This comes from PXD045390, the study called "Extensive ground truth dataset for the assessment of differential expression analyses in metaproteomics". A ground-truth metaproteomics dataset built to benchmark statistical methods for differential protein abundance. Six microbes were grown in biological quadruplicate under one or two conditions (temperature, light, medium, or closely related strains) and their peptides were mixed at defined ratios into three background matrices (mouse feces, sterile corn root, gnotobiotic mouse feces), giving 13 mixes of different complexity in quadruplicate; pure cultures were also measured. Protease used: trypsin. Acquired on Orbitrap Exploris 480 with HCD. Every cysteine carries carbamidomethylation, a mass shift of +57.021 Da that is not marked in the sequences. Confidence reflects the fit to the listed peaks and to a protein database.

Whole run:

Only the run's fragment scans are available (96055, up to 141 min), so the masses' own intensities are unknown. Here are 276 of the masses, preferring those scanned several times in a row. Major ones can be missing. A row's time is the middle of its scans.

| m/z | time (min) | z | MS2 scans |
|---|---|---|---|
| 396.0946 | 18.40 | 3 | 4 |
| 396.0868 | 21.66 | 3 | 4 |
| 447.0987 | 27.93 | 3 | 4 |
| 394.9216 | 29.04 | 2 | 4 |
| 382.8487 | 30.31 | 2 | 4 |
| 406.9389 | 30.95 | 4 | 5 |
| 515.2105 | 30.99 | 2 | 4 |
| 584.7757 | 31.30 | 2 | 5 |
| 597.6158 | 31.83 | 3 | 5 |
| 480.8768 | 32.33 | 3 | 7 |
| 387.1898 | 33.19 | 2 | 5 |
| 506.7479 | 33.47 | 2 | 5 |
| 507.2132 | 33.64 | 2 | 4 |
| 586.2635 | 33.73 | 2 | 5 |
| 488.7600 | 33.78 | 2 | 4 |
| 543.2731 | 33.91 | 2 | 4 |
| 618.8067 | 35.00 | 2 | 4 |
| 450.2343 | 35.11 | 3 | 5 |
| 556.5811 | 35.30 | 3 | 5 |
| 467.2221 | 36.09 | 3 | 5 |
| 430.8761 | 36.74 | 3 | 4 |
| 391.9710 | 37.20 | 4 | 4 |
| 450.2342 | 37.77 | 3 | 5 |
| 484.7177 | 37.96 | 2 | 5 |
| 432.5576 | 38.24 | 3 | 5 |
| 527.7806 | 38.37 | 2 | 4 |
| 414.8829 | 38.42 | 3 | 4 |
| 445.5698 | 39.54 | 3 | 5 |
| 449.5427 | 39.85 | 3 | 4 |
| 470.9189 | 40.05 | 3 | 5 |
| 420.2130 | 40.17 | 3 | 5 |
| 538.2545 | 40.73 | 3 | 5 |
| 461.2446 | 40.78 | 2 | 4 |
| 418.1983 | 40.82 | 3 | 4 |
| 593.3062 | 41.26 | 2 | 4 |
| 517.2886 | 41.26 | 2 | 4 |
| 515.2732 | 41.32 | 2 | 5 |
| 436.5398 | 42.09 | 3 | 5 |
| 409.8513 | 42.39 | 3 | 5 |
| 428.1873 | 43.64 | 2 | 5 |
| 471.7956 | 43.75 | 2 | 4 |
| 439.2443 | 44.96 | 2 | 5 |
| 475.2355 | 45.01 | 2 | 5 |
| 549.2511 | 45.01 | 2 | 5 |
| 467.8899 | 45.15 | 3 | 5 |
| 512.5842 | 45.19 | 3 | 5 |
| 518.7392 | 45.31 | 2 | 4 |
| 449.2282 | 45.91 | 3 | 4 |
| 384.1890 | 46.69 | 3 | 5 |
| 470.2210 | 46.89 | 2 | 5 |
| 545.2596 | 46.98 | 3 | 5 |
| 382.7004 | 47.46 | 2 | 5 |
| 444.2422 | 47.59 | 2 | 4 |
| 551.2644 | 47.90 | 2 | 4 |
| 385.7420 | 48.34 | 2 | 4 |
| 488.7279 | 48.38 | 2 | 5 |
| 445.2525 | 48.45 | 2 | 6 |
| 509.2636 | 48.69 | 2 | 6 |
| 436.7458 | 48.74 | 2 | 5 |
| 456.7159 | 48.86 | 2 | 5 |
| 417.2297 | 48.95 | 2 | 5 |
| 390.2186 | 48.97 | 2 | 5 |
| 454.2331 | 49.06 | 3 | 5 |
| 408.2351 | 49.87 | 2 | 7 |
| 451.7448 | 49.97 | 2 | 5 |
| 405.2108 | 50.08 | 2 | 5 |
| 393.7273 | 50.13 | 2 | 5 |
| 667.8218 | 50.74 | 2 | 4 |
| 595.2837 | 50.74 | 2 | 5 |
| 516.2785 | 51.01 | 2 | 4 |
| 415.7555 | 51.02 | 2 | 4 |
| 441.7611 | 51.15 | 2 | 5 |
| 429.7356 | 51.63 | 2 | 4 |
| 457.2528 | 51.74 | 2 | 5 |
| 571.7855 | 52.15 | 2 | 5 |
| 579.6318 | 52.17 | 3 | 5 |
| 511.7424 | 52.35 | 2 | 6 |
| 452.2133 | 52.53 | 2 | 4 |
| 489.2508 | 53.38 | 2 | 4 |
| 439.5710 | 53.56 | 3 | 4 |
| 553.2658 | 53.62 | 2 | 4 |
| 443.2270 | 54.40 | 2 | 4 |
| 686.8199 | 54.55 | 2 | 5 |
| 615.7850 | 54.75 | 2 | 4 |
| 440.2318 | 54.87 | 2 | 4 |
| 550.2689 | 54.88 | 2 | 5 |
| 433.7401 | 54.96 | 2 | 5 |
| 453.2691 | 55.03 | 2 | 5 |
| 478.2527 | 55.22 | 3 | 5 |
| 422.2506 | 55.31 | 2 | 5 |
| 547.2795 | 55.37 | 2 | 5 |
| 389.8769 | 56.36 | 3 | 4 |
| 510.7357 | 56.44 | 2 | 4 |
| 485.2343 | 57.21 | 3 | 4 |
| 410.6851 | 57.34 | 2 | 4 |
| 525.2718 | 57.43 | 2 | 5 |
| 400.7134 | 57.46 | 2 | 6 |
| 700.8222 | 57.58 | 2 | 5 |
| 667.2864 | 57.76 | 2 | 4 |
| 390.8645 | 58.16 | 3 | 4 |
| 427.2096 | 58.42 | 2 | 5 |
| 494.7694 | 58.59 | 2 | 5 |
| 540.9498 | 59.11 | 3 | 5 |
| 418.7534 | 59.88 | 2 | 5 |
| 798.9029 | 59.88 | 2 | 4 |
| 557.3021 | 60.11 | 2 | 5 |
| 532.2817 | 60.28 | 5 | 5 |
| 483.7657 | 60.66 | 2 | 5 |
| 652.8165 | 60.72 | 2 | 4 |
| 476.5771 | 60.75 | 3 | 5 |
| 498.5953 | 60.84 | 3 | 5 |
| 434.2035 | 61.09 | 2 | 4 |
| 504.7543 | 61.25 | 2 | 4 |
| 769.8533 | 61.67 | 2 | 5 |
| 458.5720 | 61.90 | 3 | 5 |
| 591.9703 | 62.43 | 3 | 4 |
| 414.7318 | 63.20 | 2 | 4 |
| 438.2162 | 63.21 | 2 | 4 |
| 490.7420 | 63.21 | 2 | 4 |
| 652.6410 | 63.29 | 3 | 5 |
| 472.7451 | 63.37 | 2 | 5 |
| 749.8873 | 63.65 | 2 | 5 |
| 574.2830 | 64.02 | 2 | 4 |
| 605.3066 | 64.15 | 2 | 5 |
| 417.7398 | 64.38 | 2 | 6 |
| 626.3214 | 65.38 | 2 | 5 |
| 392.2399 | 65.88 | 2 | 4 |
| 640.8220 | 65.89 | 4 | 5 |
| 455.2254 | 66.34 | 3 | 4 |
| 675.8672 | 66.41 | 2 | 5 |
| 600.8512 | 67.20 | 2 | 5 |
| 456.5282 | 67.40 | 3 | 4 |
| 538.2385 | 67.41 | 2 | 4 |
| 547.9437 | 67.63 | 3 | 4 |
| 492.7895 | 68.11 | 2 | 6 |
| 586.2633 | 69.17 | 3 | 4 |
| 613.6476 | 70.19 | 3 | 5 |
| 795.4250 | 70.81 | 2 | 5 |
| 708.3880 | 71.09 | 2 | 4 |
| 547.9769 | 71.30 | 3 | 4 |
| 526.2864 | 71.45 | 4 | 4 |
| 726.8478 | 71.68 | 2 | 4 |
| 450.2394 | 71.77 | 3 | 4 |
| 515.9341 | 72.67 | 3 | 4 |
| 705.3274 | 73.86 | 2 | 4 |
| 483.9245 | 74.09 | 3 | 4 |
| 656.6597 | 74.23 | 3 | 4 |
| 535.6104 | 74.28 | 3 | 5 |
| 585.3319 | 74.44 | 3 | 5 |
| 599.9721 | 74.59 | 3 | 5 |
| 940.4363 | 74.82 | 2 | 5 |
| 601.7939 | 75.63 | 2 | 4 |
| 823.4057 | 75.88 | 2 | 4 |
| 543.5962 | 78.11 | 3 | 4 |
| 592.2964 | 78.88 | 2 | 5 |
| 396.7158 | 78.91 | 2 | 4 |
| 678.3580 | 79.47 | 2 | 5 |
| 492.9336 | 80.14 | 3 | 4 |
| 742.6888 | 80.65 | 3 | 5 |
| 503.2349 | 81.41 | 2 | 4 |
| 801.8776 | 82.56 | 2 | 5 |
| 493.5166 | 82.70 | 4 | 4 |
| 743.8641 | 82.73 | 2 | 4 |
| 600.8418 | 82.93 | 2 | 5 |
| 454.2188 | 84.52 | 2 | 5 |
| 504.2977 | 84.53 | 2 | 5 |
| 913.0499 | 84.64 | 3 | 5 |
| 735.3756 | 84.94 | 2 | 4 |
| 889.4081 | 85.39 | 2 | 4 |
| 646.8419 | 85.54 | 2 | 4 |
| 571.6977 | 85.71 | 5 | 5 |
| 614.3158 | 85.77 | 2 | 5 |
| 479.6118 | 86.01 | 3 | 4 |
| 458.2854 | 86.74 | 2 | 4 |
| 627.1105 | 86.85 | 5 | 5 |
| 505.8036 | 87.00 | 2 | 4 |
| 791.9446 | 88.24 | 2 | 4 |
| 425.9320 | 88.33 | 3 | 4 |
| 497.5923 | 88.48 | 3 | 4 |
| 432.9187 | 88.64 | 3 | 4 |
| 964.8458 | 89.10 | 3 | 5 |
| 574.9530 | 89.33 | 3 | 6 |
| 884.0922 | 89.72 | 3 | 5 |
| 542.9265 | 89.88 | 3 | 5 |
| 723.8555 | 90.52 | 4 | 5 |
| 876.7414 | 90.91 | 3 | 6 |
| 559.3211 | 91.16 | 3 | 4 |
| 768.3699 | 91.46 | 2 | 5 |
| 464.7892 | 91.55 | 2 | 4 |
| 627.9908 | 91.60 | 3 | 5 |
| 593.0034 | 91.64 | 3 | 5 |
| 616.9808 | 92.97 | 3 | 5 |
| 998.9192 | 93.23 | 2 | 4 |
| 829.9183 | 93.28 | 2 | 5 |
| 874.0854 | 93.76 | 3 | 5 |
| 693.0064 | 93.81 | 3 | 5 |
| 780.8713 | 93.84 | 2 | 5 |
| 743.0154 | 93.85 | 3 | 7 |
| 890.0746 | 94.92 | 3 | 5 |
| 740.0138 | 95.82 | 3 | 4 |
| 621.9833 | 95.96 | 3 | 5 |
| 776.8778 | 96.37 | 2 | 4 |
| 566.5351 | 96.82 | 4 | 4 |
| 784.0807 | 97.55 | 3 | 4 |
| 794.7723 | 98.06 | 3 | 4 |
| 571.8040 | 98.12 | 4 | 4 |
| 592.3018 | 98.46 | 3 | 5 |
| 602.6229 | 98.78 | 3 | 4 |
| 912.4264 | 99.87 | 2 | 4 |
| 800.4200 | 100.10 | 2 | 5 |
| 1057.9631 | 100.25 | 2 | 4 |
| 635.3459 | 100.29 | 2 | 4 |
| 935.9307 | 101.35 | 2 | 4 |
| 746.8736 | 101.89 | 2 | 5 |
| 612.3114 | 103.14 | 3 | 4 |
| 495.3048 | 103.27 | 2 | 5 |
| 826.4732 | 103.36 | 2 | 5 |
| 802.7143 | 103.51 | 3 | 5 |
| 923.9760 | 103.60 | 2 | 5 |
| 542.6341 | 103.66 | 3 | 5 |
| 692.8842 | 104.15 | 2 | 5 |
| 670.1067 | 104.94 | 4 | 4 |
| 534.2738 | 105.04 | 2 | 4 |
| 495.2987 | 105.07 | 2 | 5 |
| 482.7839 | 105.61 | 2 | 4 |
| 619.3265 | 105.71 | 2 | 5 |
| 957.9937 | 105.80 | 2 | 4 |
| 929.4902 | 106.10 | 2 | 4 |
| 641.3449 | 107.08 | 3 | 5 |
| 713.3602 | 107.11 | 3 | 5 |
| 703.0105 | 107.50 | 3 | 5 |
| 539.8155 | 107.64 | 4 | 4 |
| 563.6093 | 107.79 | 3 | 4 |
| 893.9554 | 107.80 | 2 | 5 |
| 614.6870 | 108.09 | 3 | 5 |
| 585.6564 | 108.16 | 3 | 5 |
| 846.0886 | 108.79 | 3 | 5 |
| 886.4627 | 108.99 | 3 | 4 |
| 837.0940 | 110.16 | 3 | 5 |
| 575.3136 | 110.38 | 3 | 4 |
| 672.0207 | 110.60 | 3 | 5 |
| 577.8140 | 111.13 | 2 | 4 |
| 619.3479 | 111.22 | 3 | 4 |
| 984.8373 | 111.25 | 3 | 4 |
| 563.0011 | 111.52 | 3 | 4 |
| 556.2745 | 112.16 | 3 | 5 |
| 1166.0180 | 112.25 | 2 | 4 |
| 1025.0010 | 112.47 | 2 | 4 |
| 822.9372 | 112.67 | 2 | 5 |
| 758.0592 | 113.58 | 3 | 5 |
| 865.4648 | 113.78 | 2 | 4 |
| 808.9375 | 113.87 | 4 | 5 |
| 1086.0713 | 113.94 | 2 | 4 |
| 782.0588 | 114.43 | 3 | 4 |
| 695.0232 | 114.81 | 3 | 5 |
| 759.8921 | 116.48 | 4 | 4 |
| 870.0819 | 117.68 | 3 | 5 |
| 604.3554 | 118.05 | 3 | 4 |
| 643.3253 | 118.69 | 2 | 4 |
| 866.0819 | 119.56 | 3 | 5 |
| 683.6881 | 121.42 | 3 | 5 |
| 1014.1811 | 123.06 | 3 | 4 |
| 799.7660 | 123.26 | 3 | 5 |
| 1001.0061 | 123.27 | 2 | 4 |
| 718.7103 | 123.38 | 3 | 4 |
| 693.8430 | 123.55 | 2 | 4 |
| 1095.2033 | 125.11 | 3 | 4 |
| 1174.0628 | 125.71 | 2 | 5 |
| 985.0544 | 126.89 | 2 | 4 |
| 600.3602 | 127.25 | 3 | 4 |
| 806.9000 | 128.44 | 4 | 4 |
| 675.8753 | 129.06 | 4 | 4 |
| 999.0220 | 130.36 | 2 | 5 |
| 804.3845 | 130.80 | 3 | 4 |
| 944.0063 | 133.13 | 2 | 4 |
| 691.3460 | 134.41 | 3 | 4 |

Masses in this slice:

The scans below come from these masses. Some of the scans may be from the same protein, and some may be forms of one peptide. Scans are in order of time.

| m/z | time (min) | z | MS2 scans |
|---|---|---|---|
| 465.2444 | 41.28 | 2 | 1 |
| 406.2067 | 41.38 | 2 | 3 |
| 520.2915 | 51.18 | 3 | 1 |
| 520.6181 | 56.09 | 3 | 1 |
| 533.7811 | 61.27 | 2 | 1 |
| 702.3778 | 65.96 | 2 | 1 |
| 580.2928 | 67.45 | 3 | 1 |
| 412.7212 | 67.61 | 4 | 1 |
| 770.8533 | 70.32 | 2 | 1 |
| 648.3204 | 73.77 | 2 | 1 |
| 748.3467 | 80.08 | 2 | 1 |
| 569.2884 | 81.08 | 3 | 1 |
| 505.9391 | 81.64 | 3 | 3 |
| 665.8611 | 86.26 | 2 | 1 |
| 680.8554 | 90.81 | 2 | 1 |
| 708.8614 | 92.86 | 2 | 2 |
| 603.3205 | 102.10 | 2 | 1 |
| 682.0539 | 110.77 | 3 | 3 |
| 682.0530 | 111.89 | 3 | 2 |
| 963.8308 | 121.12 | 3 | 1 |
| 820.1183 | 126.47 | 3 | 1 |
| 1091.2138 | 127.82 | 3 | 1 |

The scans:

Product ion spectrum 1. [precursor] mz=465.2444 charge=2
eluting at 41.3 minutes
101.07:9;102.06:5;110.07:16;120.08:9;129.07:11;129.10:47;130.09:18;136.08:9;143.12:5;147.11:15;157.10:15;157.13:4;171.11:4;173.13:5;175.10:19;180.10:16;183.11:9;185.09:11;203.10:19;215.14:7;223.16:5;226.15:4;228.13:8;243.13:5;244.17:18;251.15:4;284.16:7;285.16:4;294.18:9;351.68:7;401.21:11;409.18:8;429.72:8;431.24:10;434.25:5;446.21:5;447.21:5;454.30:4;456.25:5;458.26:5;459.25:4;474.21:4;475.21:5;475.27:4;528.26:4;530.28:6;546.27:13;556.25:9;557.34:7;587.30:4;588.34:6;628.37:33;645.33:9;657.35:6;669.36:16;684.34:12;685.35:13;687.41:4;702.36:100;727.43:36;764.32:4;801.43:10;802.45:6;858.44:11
Likeliest peptide: AGVGVDHFK (prob. 0.99)
Source protein: Peptidylprolyl isomerase (RL1566, Q1MIZ9, Rhizobium johnstonii)
Labelled peaks: 702.36 y6; 129.10 y1-H2O; 130.09 y1-NH3; 110.07 imm H; 157.10 internal-GV; 147.11 y1; 546.27 y4; 684.34 y6-H2O; 129.07 b2; 858.44 y8; 401.21 y7++; 801.43 y7; 431.24 y3; 645.33 y5; 101.07 a2; 120.08 imm F; 294.18 y2; 409.18 internal-GVDH; 429.72 y8++; 228.13 b3; 351.68 y6++; 528.26 y4-H2O; 285.16 b4

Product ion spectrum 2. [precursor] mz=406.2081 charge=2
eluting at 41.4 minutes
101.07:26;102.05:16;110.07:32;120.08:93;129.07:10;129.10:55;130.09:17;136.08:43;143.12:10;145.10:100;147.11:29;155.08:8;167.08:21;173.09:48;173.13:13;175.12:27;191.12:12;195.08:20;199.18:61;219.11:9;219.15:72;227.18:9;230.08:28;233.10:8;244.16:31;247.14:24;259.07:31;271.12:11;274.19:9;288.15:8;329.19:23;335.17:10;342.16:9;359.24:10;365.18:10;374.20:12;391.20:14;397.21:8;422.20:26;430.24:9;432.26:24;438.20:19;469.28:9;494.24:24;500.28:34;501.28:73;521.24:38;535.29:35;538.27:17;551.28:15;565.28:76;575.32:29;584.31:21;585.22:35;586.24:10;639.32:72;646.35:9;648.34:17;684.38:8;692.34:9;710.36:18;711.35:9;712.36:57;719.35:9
Likeliest peptide: TATFM(+15.99)PK (prob. 0.90)
Labelled peaks: 145.10 a2; 120.08 imm F; 639.32 y5; 129.10 y1-H2O; 173.09 b2; 521.24 y4-NH3; 244.16 y2; 147.11 y1; 575.32 y5-CH4SO; 710.36 y6; 538.27 y4; 130.09 y1-NH3; 391.20 y3; 374.20 prec-CH4SO++; 646.35 y6-CH4SO; 692.34 y6-H2O; 155.08 b2-H2O

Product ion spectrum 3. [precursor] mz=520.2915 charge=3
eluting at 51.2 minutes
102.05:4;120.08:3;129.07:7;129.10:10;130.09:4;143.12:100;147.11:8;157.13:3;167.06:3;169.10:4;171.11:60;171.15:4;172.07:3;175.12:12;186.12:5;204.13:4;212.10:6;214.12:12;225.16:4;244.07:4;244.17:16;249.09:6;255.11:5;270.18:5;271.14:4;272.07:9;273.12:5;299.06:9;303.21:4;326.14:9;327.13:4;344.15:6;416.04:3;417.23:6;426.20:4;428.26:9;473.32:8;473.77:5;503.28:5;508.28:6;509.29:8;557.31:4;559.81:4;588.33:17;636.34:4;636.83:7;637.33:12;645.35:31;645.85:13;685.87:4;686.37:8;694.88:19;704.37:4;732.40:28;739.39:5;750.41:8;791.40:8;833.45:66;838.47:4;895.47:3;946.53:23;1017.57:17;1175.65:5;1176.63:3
Likeliest peptide: AVVNGTAITSGDVAKR (prob. 0.99)
Source protein: Peptidylprolyl isomerase (RL1566, Q1MIZ9, Rhizobium johnstonii)
Labelled peaks: 143.12 a2; 833.45 y8; 171.11 b2; 645.35 y13++; 732.40 y7; 946.53 y9; 694.88 y14++; 1017.57 y10; 588.33 y12++; 175.12 y1; 214.12 internal-VN; 509.29 y10++; 686.37 y14-NH3++; 473.32 y4; 636.83 y13-NH3++; 417.23 y8++; 344.15 internal-NGTA; 255.11 internal-NGT-H2O; 270.18 b3; 473.77 y9++; 186.12 internal-VN-CO; 1175.65 y12; 273.12 internal-NGT; 685.87 y14-H2O++; 636.34 y13-H2O++; 559.81 y11++; 271.14 internal-VNG; 172.07 internal-NG

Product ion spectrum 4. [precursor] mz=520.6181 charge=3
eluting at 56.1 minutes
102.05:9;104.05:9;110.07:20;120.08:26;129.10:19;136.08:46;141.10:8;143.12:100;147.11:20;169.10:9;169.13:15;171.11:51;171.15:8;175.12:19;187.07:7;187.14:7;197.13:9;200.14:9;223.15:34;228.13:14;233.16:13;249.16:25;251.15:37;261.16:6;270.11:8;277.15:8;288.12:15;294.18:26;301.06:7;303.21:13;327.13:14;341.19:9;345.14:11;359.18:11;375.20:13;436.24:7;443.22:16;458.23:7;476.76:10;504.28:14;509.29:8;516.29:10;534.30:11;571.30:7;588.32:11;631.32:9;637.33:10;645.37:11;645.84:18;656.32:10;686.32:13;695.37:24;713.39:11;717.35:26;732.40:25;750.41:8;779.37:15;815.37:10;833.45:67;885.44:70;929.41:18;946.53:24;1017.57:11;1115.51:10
Compared with scan 3, the neutral mass is about 0.98 Da heavier. Recurring here: that scan's b2, y1, y7, y8, y9, y10, y10++ and y12++. Moved by the same mass, divided by the ion's charge: that scan's y13++ to 645.84, y14++ to 695.37.
Likeliest peptide: AVVN(+0.98)GTAITSGDVAKR (prob. 0.90)
Source protein: Peptidylprolyl isomerase (RL1566, Q1MIZ9, Rhizobium johnstonii)
Labelled peaks: 143.12 a2; 833.45 y8; 171.11 b2; 732.40 y7; 946.53 y9; 695.37 y14++; 175.12 y1; 645.84 y13++; 303.21 y2; 645.37 y6; 588.32 y12++; 345.14 internal-N(+0.98)GTA; 1017.57 y10; 637.33 y13-NH3++; 509.29 y10++

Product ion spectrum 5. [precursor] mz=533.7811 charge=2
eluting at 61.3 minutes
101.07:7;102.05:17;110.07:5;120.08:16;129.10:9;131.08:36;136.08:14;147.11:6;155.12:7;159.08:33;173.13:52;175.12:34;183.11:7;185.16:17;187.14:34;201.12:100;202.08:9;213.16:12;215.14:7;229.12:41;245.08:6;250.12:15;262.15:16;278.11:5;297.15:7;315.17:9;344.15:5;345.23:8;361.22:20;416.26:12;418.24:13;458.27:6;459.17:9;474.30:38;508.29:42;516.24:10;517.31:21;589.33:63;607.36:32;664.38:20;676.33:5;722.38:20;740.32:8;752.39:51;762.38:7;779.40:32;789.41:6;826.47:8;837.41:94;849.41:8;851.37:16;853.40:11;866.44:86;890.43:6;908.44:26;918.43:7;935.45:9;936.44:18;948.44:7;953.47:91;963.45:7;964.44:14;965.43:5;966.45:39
Likeliest peptide: LSNYDLVSR (prob. 0.99)
Source protein: Peptidylprolyl isomerase (RL1566, Q1MIZ9, Rhizobium johnstonii)
Labelled peaks: 201.12 b2; 953.47 y8; 866.44 y7; 589.33 y5; 173.13 a2; 752.39 y6; 474.30 y4; 175.12 y1; 361.22 y3; 936.44 y8-NH3; 185.16 internal-LV-CO; 262.15 y2; 250.12 internal-NY-CO; 136.08 imm Y; 213.16 internal-LV; 935.45 y8-H2O; 315.17 b3; 202.08 internal-SN; 849.41 y7-NH3; 297.15 b3-H2O; 183.11 b2-H2O; 278.11 internal-NY
Another precursor seems to contribute: VEDDVGYLR (2+, m/z 533.26): 229.12 b2; 344.15 b3; 459.17 b4; 508.29 y4; 607.36 y5; 722.38 y6; 837.41 y7; 966.45 y8

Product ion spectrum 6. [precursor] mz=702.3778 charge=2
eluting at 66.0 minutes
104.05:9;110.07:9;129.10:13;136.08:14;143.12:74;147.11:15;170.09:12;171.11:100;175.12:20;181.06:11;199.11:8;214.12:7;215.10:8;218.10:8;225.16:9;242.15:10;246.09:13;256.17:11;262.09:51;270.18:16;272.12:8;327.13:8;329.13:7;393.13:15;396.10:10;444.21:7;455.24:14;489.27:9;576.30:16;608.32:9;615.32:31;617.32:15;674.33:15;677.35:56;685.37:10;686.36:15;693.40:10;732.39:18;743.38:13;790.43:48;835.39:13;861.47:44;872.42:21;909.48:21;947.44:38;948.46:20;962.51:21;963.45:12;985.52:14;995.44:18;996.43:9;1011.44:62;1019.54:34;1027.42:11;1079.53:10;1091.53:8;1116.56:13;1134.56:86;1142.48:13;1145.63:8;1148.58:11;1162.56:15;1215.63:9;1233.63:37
Compared with scan 4, the neutral mass is about 156.09 Da lighter. Recurring here: scan 4's b2. Shifted by that mass: that scan's y6 to 489.27 (y5 here), y7 to 576.30 (y6 here), y8 to 677.35 (y7 here), y9 to 790.43 (y8 here), y10 to 861.47 (y9 here).
Likeliest peptide: AVVN(+0.98)GTAITSGDVAK (prob. 0.90)
Source protein: Peptidylprolyl isomerase (RL1566, Q1MIZ9, Rhizobium johnstonii)
Labelled peaks: 171.11 b2; 1134.56 y12; 143.12 a2; 677.35 y7; 790.43 y8; 861.47 y9; 1233.63 y13; 1019.54 y11; 962.51 y10; 270.18 b3; 576.30 y6; 617.32 y13++; 147.11 y1; 129.10 y1-H2O; 1116.56 y12-H2O; 608.32 y13-H2O++; 1215.63 y13-H2O; 489.27 y5; 215.10 internal-VN(+0.98); 272.12 internal-VN(+0.98)G

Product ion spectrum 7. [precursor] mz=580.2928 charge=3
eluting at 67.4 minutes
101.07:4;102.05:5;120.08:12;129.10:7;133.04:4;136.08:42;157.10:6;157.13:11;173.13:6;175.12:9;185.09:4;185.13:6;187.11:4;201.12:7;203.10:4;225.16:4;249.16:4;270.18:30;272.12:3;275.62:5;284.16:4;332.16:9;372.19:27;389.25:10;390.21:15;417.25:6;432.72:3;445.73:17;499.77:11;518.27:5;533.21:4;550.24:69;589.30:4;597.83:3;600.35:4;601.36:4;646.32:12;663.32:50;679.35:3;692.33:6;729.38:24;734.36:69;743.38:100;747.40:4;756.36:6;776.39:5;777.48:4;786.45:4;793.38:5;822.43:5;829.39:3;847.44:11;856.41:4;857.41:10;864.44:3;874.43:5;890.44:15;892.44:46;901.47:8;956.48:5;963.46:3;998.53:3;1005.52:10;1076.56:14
Likeliest peptide: VTDKGVEYLAICSQR (prob. 0.90)
Source protein: Peptidylprolyl isomerase (RL1566, Q1MIZ9, Rhizobium johnstonii)
Labelled peaks: 550.24 y4; 734.36 y6; 663.32 y5; 892.44 b8; 136.08 imm Y; 729.38 b7; 390.21 y3; 1076.56 b10; 157.13 internal-LA-CO; 847.44 y7; 1005.52 b9; 175.12 y1; 332.16 y5++; 201.12 b2; 129.10 internal-GV-CO; 185.13 internal-LA; 173.13 a2; 157.10 internal-GV; 275.62 y4++; 102.05 imm E; 874.43 b8-H2O; 533.21 y4-NH3; 133.04 imm C(cam); 101.07 imm Q; 864.44 a8

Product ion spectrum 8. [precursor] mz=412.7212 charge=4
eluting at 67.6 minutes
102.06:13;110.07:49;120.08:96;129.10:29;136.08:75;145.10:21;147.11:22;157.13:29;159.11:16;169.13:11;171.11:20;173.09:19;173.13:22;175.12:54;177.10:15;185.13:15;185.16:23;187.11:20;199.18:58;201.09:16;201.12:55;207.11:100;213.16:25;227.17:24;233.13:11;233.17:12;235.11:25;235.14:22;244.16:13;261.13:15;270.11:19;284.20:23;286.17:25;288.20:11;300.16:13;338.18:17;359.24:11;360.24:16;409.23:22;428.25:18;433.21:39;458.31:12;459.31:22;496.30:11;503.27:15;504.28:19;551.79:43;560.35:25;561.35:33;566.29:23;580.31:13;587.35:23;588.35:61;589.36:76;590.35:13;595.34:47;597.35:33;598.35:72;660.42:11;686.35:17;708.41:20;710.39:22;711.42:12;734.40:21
Likeliest peptide: TAIM(+15.99)LPGDVHTALHR (prob. 0.98)
Source protein: beta-mannosidase (RL2792, Q1MFJ2, Rhizobium johnstonii)
Labelled peaks: 175.12 y1; 110.07 imm H; 551.79 y10++; 433.21 b4; 597.35 y5; 286.17 b3; 734.40 y6; 145.10 a2; 173.09 b2; 503.27 y9++; 580.31 y5-NH3; 496.30 y4

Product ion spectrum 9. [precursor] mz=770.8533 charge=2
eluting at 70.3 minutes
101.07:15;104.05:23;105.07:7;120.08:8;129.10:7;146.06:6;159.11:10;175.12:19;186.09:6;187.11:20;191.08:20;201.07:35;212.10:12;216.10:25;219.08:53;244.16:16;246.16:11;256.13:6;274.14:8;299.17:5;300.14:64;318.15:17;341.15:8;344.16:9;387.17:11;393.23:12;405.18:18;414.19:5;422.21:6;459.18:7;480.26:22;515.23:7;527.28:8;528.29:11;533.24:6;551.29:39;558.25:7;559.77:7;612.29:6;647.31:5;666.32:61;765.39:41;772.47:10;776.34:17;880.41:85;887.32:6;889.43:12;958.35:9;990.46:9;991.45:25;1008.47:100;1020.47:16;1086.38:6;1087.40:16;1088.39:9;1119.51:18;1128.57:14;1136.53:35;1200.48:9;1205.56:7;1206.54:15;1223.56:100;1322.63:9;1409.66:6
Likeliest peptide: MSVSQQDVDASFAR (prob. 0.99)
Source protein: Peptidylprolyl isomerase (RL1566, Q1MIZ9, Rhizobium johnstonii)
Labelled peaks: 1008.47 y9; 1223.56 y11; 880.41 y8; 300.14 b3-H2O; 666.32 y6; 219.08 b2; 765.39 y7; 551.29 y5; 1136.53 y10; 201.07 b2-H2O; 216.10 internal-SQ; 991.45 y9-NH3; 104.05 imm M; 480.26 y4; 187.11 internal-SV; 191.08 a2; 175.12 y1; 405.18 b4; 1119.51 y10-NH3; 318.15 b3; 1206.54 y11-NH3; 101.07 imm Q; 393.23 y3; 387.17 b4-H2O; 246.16 y2; 159.11 internal-SV-CO; 1322.63 y12; 990.46 y9-H2O; 344.16 internal-SQQ; 274.14 internal-SVS; 120.08 imm F; 559.77 y10-H2O++; 515.23 b5-H2O; 459.18 internal-SQQD; 1205.56 y11-H2O; 1409.66 y13; 533.24 b5; 612.29 y11++; 256.13 internal-SVS-H2O

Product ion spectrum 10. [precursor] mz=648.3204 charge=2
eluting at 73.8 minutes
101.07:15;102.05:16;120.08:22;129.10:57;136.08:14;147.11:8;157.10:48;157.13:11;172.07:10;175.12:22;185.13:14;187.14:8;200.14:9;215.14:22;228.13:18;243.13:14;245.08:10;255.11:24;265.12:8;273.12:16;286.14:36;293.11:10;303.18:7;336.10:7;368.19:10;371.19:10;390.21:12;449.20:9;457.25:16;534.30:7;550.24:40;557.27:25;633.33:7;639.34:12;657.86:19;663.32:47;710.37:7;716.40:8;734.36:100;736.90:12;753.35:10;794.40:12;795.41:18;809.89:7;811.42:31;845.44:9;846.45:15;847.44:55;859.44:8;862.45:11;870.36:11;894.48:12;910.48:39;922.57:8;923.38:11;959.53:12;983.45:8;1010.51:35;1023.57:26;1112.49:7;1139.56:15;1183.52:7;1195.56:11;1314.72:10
Relative to scan 7, this peptide measures about 443.23 Da lighter. The peaks in common include that scan's y1, y3, y4, y5, y6 and y7. Shifted by that mass: scan 7's b7 to 286.14 (b3 here), b8 to 449.20 (b4 here).
Likeliest peptide: GVEYLAICSQR (prob. 0.99)
Source protein: Peptidylprolyl isomerase (RL1566, Q1MIZ9, Rhizobium johnstonii)
Labelled peaks: 734.36 y6; 129.10 a2; 847.44 y7; 157.10 b2; 663.32 y5; 550.24 y4; 286.14 b3; 1010.51 y8; 175.12 y1; 102.05 imm E; 101.07 imm Q; 1139.56 y9; 136.08 imm Y; 185.13 internal-LA; 390.21 y3; 157.13 internal-LA-CO; 293.11 internal-EY; 449.20 b4; 265.12 internal-EY-CO; 303.18 y2

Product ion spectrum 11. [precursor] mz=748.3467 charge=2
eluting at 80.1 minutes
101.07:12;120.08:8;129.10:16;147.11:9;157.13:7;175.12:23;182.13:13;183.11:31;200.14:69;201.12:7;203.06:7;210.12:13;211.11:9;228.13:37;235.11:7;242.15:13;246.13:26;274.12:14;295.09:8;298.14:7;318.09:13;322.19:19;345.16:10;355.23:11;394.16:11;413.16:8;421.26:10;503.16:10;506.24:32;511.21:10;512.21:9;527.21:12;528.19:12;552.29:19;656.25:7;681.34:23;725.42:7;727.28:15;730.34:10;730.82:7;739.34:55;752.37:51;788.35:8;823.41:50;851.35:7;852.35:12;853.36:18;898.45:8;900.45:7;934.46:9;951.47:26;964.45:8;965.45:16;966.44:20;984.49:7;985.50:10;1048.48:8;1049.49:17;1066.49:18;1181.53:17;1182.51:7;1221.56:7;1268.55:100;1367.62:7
Likeliest peptide: QVSDDQAAEMVFR (prob. 0.99)
Source protein: Peptidylprolyl isomerase (RL1566, Q1MIZ9, Rhizobium johnstonii)
Labelled peaks: 1268.55 y11; 200.14 a2; 739.34 prec-H2O++; 752.37 y6; 823.41 y7; 228.13 b2; 951.47 y8; 175.12 y1; 681.34 y5; 322.19 y2; 552.29 y4; 1066.49 y9; 1181.53 y10; 727.28 b7-NH3; 210.12 b2-H2O; 318.09 internal-SDD; 528.19 b5-NH3; 101.07 a1; 527.21 b5-H2O; 421.26 y3; 211.11 b2-NH3; 1048.48 y9-H2O; 120.08 imm F; 413.16 b4-NH3; 1367.62 y12; 298.14 b3-NH3; 203.06 internal-SD; 656.25 b6-NH3

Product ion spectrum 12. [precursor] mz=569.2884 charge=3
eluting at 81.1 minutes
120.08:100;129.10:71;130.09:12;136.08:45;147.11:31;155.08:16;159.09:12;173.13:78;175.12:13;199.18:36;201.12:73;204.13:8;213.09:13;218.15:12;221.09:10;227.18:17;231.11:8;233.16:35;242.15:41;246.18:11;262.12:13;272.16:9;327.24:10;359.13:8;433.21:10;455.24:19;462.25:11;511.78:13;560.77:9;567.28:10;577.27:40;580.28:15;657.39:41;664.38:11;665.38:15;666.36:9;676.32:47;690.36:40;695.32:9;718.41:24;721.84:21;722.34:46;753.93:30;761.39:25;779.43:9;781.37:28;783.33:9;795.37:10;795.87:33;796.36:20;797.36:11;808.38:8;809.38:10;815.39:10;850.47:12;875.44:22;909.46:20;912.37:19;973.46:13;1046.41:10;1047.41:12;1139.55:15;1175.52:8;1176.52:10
Likeliest peptide: AGLIPDPYFGRNEEK (prob. 0.90)
Source protein: beta-mannosidase (RL2792, Q1MFJ2, Rhizobium johnstonii)
Labelled peaks: 120.08 imm F; 129.10 y1-H2O; 676.32 y11++; 136.08 imm Y; 242.15 b3; 147.11 y1; 1139.55 y9; 130.09 y1-NH3

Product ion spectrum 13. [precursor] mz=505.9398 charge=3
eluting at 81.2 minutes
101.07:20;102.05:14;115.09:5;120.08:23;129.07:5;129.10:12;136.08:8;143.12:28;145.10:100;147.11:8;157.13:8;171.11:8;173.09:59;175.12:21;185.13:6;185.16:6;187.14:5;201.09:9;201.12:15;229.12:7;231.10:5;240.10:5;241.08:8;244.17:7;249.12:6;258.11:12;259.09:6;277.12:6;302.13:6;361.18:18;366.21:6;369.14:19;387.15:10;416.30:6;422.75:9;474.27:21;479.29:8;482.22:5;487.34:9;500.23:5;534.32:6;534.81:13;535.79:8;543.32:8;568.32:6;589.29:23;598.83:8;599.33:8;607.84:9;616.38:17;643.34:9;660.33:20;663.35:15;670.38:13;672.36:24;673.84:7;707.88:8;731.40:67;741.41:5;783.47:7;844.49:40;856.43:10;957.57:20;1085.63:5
Likeliest peptide: TAEEQLIDEALKR (prob. 0.99)
Source protein: Peptidylprolyl isomerase (RL1566, Q1MIZ9, Rhizobium johnstonii)
Labelled peaks: 145.10 a2; 731.40 y6; 173.09 b2; 844.49 y7; 672.36 y11++; 175.12 y1; 101.07 imm Q; 957.57 y8; 369.14 internal-EEQ-H2O; 616.38 y5; 201.12 internal-ID-CO; 663.35 y11-H2O++; 102.05 imm E; 534.81 y9-NH3++; 258.11 internal-EQ; 387.15 internal-EEQ; 487.34 y4; 607.84 y10++; 201.09 internal-AE; 422.75 y7++; 599.33 y10-H2O++ isotope; 598.83 y10-H2O++; 707.88 y12++; 479.29 y8++; 543.32 y9++; 157.13 internal-AL-CO; 229.12 internal-ID; 302.13 b3; 366.21 y6++; 534.32 y9-H2O++; 416.30 y3; 185.13 internal-AL; 1085.63 y9; 240.10 internal-EQ-H2O

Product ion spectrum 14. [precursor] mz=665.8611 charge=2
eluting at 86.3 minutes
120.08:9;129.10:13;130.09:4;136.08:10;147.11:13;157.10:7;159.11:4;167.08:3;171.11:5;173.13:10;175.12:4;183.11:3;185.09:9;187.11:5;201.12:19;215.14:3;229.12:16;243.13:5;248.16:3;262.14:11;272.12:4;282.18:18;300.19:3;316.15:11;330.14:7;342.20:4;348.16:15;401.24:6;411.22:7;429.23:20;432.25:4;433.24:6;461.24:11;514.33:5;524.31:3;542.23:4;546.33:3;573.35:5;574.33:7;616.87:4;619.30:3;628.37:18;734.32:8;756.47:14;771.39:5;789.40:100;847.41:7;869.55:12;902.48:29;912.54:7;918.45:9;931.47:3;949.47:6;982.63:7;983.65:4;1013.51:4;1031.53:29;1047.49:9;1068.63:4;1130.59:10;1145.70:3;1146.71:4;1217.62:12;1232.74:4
Likeliest peptide: LSVELPTDEVTK (prob. 0.99)
Source protein: beta-mannosidase (RL2792, Q1MFJ2, Rhizobium johnstonii)
Labelled peaks: 789.40 y7; 902.48 y8; 1031.53 y9; 429.23 b4; 201.12 b2; 282.18 b3-H2O; 229.12 internal-VE; 129.10 y1-H2O; 147.11 y1; 1217.62 y11; 316.15 internal-SVE; 173.13 a2; 1130.59 y10; 411.22 b4-H2O; 401.24 a4; 243.13 internal-EL; 187.11 internal-SV; 771.39 y7-H2O; 342.20 internal-VEL; 130.09 y1-NH3; 159.11 internal-SV-CO; 1013.51 y9-H2O; 248.16 y2; 215.14 internal-EL-CO; 300.19 b3; 524.31 b5-H2O; 183.11 b2-H2O

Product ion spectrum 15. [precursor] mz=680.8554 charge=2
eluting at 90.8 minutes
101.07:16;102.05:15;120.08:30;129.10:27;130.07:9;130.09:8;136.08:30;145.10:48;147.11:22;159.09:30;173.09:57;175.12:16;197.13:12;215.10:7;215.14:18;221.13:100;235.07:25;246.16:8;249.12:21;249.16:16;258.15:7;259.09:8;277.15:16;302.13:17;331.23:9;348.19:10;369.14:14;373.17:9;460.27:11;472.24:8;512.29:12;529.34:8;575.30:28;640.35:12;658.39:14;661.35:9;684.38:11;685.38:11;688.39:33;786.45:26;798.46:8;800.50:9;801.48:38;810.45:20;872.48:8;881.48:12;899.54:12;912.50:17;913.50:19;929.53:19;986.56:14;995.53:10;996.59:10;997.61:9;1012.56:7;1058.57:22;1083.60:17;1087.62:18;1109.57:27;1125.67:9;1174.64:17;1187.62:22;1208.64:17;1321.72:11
Likeliest peptide: TAEEQLIDEALK isolated at M+1 (prob. 0.99)
Source protein: Peptidylprolyl isomerase (RL1566, Q1MIZ9, Rhizobium johnstonii)
Labelled peaks: 173.09 b2; 145.10 a2; 801.48 y7; 688.39 y6; 575.30 y5; 129.10 y1-H2O; 1187.62 y10; 147.11 y1; 1058.57 y9; 929.53 y8; 913.50 y8-NH3 isotope; 912.50 y8-NH3; 302.13 b3; 101.07 imm Q; 102.05 imm E; 460.27 y4; 331.23 y3; 130.09 y1-NH3

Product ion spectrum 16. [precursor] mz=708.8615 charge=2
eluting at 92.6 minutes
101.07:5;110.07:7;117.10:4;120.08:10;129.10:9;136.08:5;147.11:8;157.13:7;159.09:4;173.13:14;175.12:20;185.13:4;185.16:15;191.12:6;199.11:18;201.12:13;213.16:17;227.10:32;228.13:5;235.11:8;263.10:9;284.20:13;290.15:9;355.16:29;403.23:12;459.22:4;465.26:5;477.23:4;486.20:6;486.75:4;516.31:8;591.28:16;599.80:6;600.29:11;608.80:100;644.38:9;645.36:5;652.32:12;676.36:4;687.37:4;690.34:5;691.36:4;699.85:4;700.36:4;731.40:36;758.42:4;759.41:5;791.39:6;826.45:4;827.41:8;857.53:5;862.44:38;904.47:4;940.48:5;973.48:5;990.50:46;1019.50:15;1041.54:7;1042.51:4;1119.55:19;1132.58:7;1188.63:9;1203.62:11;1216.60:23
Likeliest peptide: LSPEQMSQILDR (prob. 0.99)
Source protein: Peptidylprolyl isomerase (RL1566, Q1MIZ9, Rhizobium johnstonii)
Labelled peaks: 608.80 y10++; 990.50 y8; 862.44 y7; 731.40 y6; 227.10 internal-PE; 355.16 internal-PEQ; 1216.60 y10; 175.12 y1; 1119.55 y9; 199.11 internal-PE-CO; 173.13 a2; 201.12 b2; 403.23 y3; 652.32 y11++; 600.29 y10-NH3++; 290.15 y2; 644.38 y5; 516.31 y4; 486.20 internal-PEQM; 599.80 y10-H2O++; 973.48 y8-NH3; 101.07 imm Q; 700.36 prec-H2O++ isotope; 699.85 prec-H2O++; 486.75 y8-H2O++

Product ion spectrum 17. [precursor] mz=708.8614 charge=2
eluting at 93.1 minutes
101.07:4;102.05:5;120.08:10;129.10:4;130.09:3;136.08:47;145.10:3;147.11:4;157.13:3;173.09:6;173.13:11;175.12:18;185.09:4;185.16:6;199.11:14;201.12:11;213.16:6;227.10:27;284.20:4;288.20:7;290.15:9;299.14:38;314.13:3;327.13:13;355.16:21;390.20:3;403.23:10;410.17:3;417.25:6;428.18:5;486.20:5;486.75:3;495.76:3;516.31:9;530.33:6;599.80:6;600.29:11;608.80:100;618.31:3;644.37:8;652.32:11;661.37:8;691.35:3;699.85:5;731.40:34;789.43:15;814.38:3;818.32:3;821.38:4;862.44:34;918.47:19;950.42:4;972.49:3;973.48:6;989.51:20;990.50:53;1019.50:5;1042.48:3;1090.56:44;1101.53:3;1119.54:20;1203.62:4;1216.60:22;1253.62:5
The same precursor as scan 16 and at about the same time. Recurring here: that scan's y5, y6, y7, y8, y9, y10, y10++ and y11++.
Likeliest peptide: LSPEQMSQILDR (prob. 0.99)
Source protein: Peptidylprolyl isomerase (RL1566, Q1MIZ9, Rhizobium johnstonii)
Labelled peaks: 608.80 y10++; 990.50 y8; 862.44 y7; 731.40 y6; 227.10 internal-PE; 1216.60 y10; 355.16 internal-PEQ; 1119.54 y9; 175.12 y1; 199.11 internal-PE-CO; 201.12 b2; 652.32 y11++; 600.29 y10-NH3++; 173.13 a2; 403.23 y3; 290.15 y2; 516.31 y4; 644.37 y5; 973.48 y8-NH3; 599.80 y10-H2O++; 699.85 prec-H2O++; 486.20 internal-PEQM; 102.05 imm E; 101.07 imm Q; 185.09 internal-SP; 1101.53 y9-H2O; 495.76 y8++; 314.13 internal-SPE; 486.75 y8-H2O++; 972.49 y8-H2O
Another precursor seems to contribute: VDGDSESQVAAIESCIADGAK (3+, m/z 707.99): 147.11 y1; 390.20 y4; 818.32 b8; 821.38 y8; 950.42 y9

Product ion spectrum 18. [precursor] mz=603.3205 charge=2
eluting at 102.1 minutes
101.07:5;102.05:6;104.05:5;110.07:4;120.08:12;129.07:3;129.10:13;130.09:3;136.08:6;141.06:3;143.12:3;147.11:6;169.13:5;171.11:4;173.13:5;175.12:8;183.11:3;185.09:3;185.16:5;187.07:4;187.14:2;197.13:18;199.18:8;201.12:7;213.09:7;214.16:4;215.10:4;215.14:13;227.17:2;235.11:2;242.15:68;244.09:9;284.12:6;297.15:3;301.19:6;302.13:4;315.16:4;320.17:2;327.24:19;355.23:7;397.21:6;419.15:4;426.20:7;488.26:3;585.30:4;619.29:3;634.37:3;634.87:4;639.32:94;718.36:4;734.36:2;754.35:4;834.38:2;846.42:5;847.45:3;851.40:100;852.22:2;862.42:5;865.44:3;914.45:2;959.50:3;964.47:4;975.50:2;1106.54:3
Against scan 12, this peptide measures about 500.22 Da lighter. The peaks in common include scan 12's b3. Shifted by that mass, divided by the ion's charge: scan 12's y9 to 639.32 (y5 here), y11++ to 426.20 (y7++ here).
Likeliest peptide: AGLIPDPYFGR (prob. 0.99)
Source protein: beta-mannosidase (RL2792, Q1MFJ2, Rhizobium johnstonii)
Labelled peaks: 851.40 y7; 639.32 y5; 242.15 b3; 327.24 a4; 120.08 imm F; 175.12 y1; 199.18 internal-LI-CO; 213.09 internal-PD; 355.23 b4; 426.20 y7++; 136.08 imm Y; 101.07 a2; 171.11 internal-GL; 754.35 y6; 214.16 a3; 143.12 internal-GL-CO; 185.09 internal-PD-CO; 129.07 b2; 320.17 y5++; 834.38 y7-NH3; 227.17 internal-LI

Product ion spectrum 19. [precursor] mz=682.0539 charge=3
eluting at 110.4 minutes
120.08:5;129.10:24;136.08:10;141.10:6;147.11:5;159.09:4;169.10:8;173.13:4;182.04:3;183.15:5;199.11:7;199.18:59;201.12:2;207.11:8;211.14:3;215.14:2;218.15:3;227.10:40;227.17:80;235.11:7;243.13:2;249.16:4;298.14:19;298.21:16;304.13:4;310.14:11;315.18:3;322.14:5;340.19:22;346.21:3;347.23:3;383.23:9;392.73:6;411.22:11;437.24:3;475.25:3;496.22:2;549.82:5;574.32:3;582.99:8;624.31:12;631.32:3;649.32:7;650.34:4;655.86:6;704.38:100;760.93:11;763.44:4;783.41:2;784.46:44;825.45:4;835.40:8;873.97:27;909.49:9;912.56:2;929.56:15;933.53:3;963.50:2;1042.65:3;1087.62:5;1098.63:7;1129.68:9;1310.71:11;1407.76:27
Likeliest peptide: LLAPEIPPDWKPLVEQAK (prob. 0.99)
Source protein: Peptidylprolyl isomerase (RL1566, Q1MIZ9, Rhizobium johnstonii)
Labelled peaks: 704.38 y12++; 227.17 b2; 199.18 a2; 784.46 y7; 227.10 internal-PE; 873.97 y15++; 1407.76 y12; 129.10 y1-H2O; 340.19 internal-PEI; 298.14 internal-APE; 298.21 b3; 624.31 internal-PPDWK; 411.22 internal-LAPE; 760.93 y13++; 1310.71 y11; 310.14 internal-PPD; 909.49 y16++; 582.99 y15+++; 169.10 internal-AP; 1098.63 y9; 649.32 internal-PEIPPD; 199.11 internal-PE-CO; 141.10 internal-AP-CO; 655.86 y11++; 392.73 y7++; 147.11 y1; 183.15 internal-IP-CO; 549.82 y9++; 825.45 y14++; 159.09 imm W; 346.21 y3; 475.25 y4; 218.15 y2; 315.18 internal-WK; 437.24 internal-PEIP; 211.14 internal-IP; 574.32 y5; 215.14 internal-EI-CO; 201.12 y2-NH3; 496.22 internal-PPDW; 243.13 internal-EI

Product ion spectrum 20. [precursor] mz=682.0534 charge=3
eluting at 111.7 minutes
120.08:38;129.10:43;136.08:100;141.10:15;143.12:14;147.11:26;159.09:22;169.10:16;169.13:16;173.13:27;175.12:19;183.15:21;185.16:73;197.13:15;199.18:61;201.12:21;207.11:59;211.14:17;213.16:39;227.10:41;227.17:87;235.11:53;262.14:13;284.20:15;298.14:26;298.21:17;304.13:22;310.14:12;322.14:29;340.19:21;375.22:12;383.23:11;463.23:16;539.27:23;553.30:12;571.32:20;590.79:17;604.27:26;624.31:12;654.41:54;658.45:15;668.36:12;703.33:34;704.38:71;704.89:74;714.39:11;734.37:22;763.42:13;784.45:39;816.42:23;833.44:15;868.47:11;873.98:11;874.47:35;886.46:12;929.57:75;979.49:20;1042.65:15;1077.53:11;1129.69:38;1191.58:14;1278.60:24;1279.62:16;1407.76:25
Same precursor as scan 19. Recurring here: scan 19's b2, b3, y1, y7, y12, y12++ and y15++.
Likeliest peptide: LLAPEIPPDWKPLVEQAK (prob. 0.90)
Source protein: Peptidylprolyl isomerase (RL1566, Q1MIZ9, Rhizobium johnstonii)
Labelled peaks: 227.17 b2; 704.89 y12++ isotope; 704.38 y12++; 199.18 a2; 129.10 y1-H2O; 784.45 y7; 298.14 internal-APE; 147.11 y1; 1407.76 y12; 159.09 imm W; 340.19 internal-PEI; 201.12 y2-NH3; 298.21 b3; 310.14 internal-PPD; 624.31 internal-PPDWK; 873.98 y15++
Another precursor seems to contribute: VLAATDPVSGGPM(+15.99)VDMILDK (3+, m/z 682.35): 213.16 b2; 262.14 y2; 284.20 b3; 375.22 y3; 668.36 b7; 734.37 y6; 833.44 y7; 1077.53 y9; 1191.58 y11; 1278.60 y12

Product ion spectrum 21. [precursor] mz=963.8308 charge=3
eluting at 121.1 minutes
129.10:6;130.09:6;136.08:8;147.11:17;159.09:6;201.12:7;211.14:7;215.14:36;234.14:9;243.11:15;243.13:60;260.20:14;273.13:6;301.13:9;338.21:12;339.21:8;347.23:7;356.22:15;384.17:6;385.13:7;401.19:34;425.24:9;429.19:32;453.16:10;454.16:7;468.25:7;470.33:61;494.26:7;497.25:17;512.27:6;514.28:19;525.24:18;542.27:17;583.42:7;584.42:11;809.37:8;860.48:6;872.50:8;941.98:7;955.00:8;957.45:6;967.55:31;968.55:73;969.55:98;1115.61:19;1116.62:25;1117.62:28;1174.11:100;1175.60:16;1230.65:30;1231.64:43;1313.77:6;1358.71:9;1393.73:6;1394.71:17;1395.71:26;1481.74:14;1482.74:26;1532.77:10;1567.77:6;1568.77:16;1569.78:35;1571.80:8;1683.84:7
Likeliest peptide: GANWIPADALFSLSSPEKTEDLLQSAK isolated at M+1 (prob. 0.60); alternatively anything else (prob. 0.40)
Source protein: beta-mannosidase (RL2792, Q1MFJ2, Rhizobium johnstonii), if the peptide is right
Labelled peaks: 1174.11 y22++; 401.19 a4; 429.19 b4; 1230.65 y23++; 514.28 a5; 525.24 b5-NH3; 147.11 y1; 542.27 b5; 243.11 b3; 1532.77 y14; 1358.71 y12; 201.12 y2-NH3; 468.25 internal-PADAL; 129.10 y1-H2O; 159.09 imm W; 130.09 y1-NH3

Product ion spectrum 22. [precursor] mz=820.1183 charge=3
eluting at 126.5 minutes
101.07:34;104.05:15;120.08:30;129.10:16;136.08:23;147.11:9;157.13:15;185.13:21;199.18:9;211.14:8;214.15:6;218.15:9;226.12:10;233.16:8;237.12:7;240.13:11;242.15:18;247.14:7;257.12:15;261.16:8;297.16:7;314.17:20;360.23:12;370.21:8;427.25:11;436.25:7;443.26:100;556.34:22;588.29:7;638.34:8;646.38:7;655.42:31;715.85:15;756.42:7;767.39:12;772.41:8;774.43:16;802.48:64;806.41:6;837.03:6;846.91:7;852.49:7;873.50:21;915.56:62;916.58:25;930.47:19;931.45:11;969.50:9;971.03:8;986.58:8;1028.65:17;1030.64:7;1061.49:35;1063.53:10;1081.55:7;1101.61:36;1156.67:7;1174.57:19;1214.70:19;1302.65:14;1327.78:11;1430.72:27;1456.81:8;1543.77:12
Likeliest peptide: (-17.03)-QKPVTTEYMLQQIIFVIPQAK (prob. 0.99)
Source protein: Peptidylprolyl isomerase (RL1566, Q1MIZ9, Rhizobium johnstonii)
Labelled peaks: 443.26 y4; 802.48 y7; 915.56 y8; 1101.61 y19-NH3++; 1061.49 b9; 101.07 imm Q; 655.42 y6; 120.08 imm F; 1430.72 b12; 136.08 imm Y; 556.34 y5; 1174.57 b10; 930.47 b8; 242.15 internal-LQ; 1028.65 y9; 129.10 y1-H2O; 257.12 internal-QQ; 104.05 imm M; 715.85 b12++; 1302.65 b11; 767.39 b7; 360.23 internal-IFV; 1543.77 b13; 240.13 b2; 226.12 internal-PQ; 147.11 y1; 218.15 y2; 772.41 b13++; 261.16 internal-IF; 233.16 internal-IF-CO; 211.14 internal-IP; 370.21 internal-LQQ; 638.34 b6; 436.25 b4; 756.42 y13-NH3++; 247.14 internal-FV; 297.16 internal-PQA; 214.15 internal-LQ-CO
Another precursor seems to contribute: ALELLDLVQLSGLEK (2+, m/z 820.98): 185.13 b2; 314.17 b3; 646.38 y6; 774.43 y7; 873.50 y8; 1214.70 y11; 1327.78 y12; 1456.81 y13

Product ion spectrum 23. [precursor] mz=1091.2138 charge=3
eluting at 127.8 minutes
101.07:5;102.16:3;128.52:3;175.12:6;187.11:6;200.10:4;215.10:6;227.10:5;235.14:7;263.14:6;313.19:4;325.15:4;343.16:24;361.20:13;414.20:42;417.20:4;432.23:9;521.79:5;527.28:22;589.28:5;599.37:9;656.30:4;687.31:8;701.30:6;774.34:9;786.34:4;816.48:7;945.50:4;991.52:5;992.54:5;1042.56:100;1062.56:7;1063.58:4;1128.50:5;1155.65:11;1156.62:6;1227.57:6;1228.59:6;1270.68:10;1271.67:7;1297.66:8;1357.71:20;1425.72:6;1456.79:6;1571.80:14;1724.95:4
Likeliest peptide: DVQAICSPDAAVTATSIDVSDIPEGTLLAWR (prob. 0.99)
Source protein: beta-mannosidase (RL2792, Q1MFJ2, Rhizobium johnstonii)
Labelled peaks: 1042.56 y9; 414.20 b4; 343.16 b3; 527.28 b5; 1357.71 y12; 1571.80 y14; 361.20 y2; 1155.65 y10; 1270.68 y11; 432.23 y3; 774.34 b7; 687.31 b6; 816.48 y7; 1456.79 y13; 175.12 y1; 215.10 b2; 1227.57 b12; 187.11 a2; 1128.50 b11; 227.10 internal-PE; 101.07 imm Q; 521.79 y9++; 325.15 b3-H2O; 200.10 internal-QA; 313.19 internal-QAI

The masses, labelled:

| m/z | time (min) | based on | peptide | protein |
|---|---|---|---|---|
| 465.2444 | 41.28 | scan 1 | AGVGVDHFK | Peptidylprolyl isomerase (Q1MIZ9) |
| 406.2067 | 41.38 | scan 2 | TATFM(+15.99)PK | - |
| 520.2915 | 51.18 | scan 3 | AVVNGTAITSGDVAKR | Peptidylprolyl isomerase (Q1MIZ9) |
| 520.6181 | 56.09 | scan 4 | AVVN(+0.98)GTAITSGDVAKR | Peptidylprolyl isomerase (Q1MIZ9) |
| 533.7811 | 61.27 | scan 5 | LSNYDLVSR | Peptidylprolyl isomerase (Q1MIZ9) |
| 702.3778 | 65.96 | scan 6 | AVVN(+0.98)GTAITSGDVAK | Peptidylprolyl isomerase (Q1MIZ9) |
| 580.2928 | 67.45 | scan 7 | VTDKGVEYLAICSQR | Peptidylprolyl isomerase (Q1MIZ9) |
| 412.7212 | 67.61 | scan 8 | TAIM(+15.99)LPGDVHTALHR | beta-mannosidase (Q1MFJ2) |
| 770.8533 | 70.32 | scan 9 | MSVSQQDVDASFAR | Peptidylprolyl isomerase (Q1MIZ9) |
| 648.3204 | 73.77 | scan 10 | GVEYLAICSQR | Peptidylprolyl isomerase (Q1MIZ9) |
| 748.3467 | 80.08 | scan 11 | QVSDDQAAEMVFR | Peptidylprolyl isomerase (Q1MIZ9) |
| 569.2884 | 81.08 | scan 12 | AGLIPDPYFGRNEEK | beta-mannosidase (Q1MFJ2) |
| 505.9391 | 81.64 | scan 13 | TAEEQLIDEALKR | Peptidylprolyl isomerase (Q1MIZ9) |
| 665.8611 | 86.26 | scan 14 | LSVELPTDEVTK | beta-mannosidase (Q1MFJ2) |
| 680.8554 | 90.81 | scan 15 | TAEEQLIDEALK isolated at M+1 | Peptidylprolyl isomerase (Q1MIZ9) |
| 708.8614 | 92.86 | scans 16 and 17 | LSPEQMSQILDR | Peptidylprolyl isomerase (Q1MIZ9) |
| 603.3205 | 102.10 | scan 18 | AGLIPDPYFGR | beta-mannosidase (Q1MFJ2) |
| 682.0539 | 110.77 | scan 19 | LLAPEIPPDWKPLVEQAK | Peptidylprolyl isomerase (Q1MIZ9) |
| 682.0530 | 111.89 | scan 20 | LLAPEIPPDWKPLVEQAK | Peptidylprolyl isomerase (Q1MIZ9) |
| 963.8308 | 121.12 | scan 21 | GANWIPADALFSLSSPEKTEDLLQSAK isolated at M+1 (uncertain) | beta-mannosidase (Q1MFJ2), if the peptide is right |
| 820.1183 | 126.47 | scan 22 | (-17.03)-QKPVTTEYMLQQIIFVIPQAK | Peptidylprolyl isomerase (Q1MIZ9) |
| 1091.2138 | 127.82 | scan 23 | DVQAICSPDAAVTATSIDVSDIPEGTLLAWR | beta-mannosidase (Q1MFJ2) |

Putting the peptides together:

- Scans 1, 3, 4, 5, 6, 7, 9, 10, 11, 13, 15, 16, 17, 19, 20 and 22: 13 peptides of Peptidylprolyl isomerase (RL1566, Q1MIZ9, Rhizobium johnstonii). These scans cover residues 35-50, 65-77, 85-98, 105-125, 148-156, 163-183, 226-243 and 251-278 of its 314 residues.
- Scans 8, 12, 14, 18 and 23: 5 peptides of beta-mannosidase (RL2792, Q1MFJ2, Rhizobium johnstonii). These scans cover residues 28-57, 276-287 and 683-713 of its 820 residues. Scan 21 may belong here too.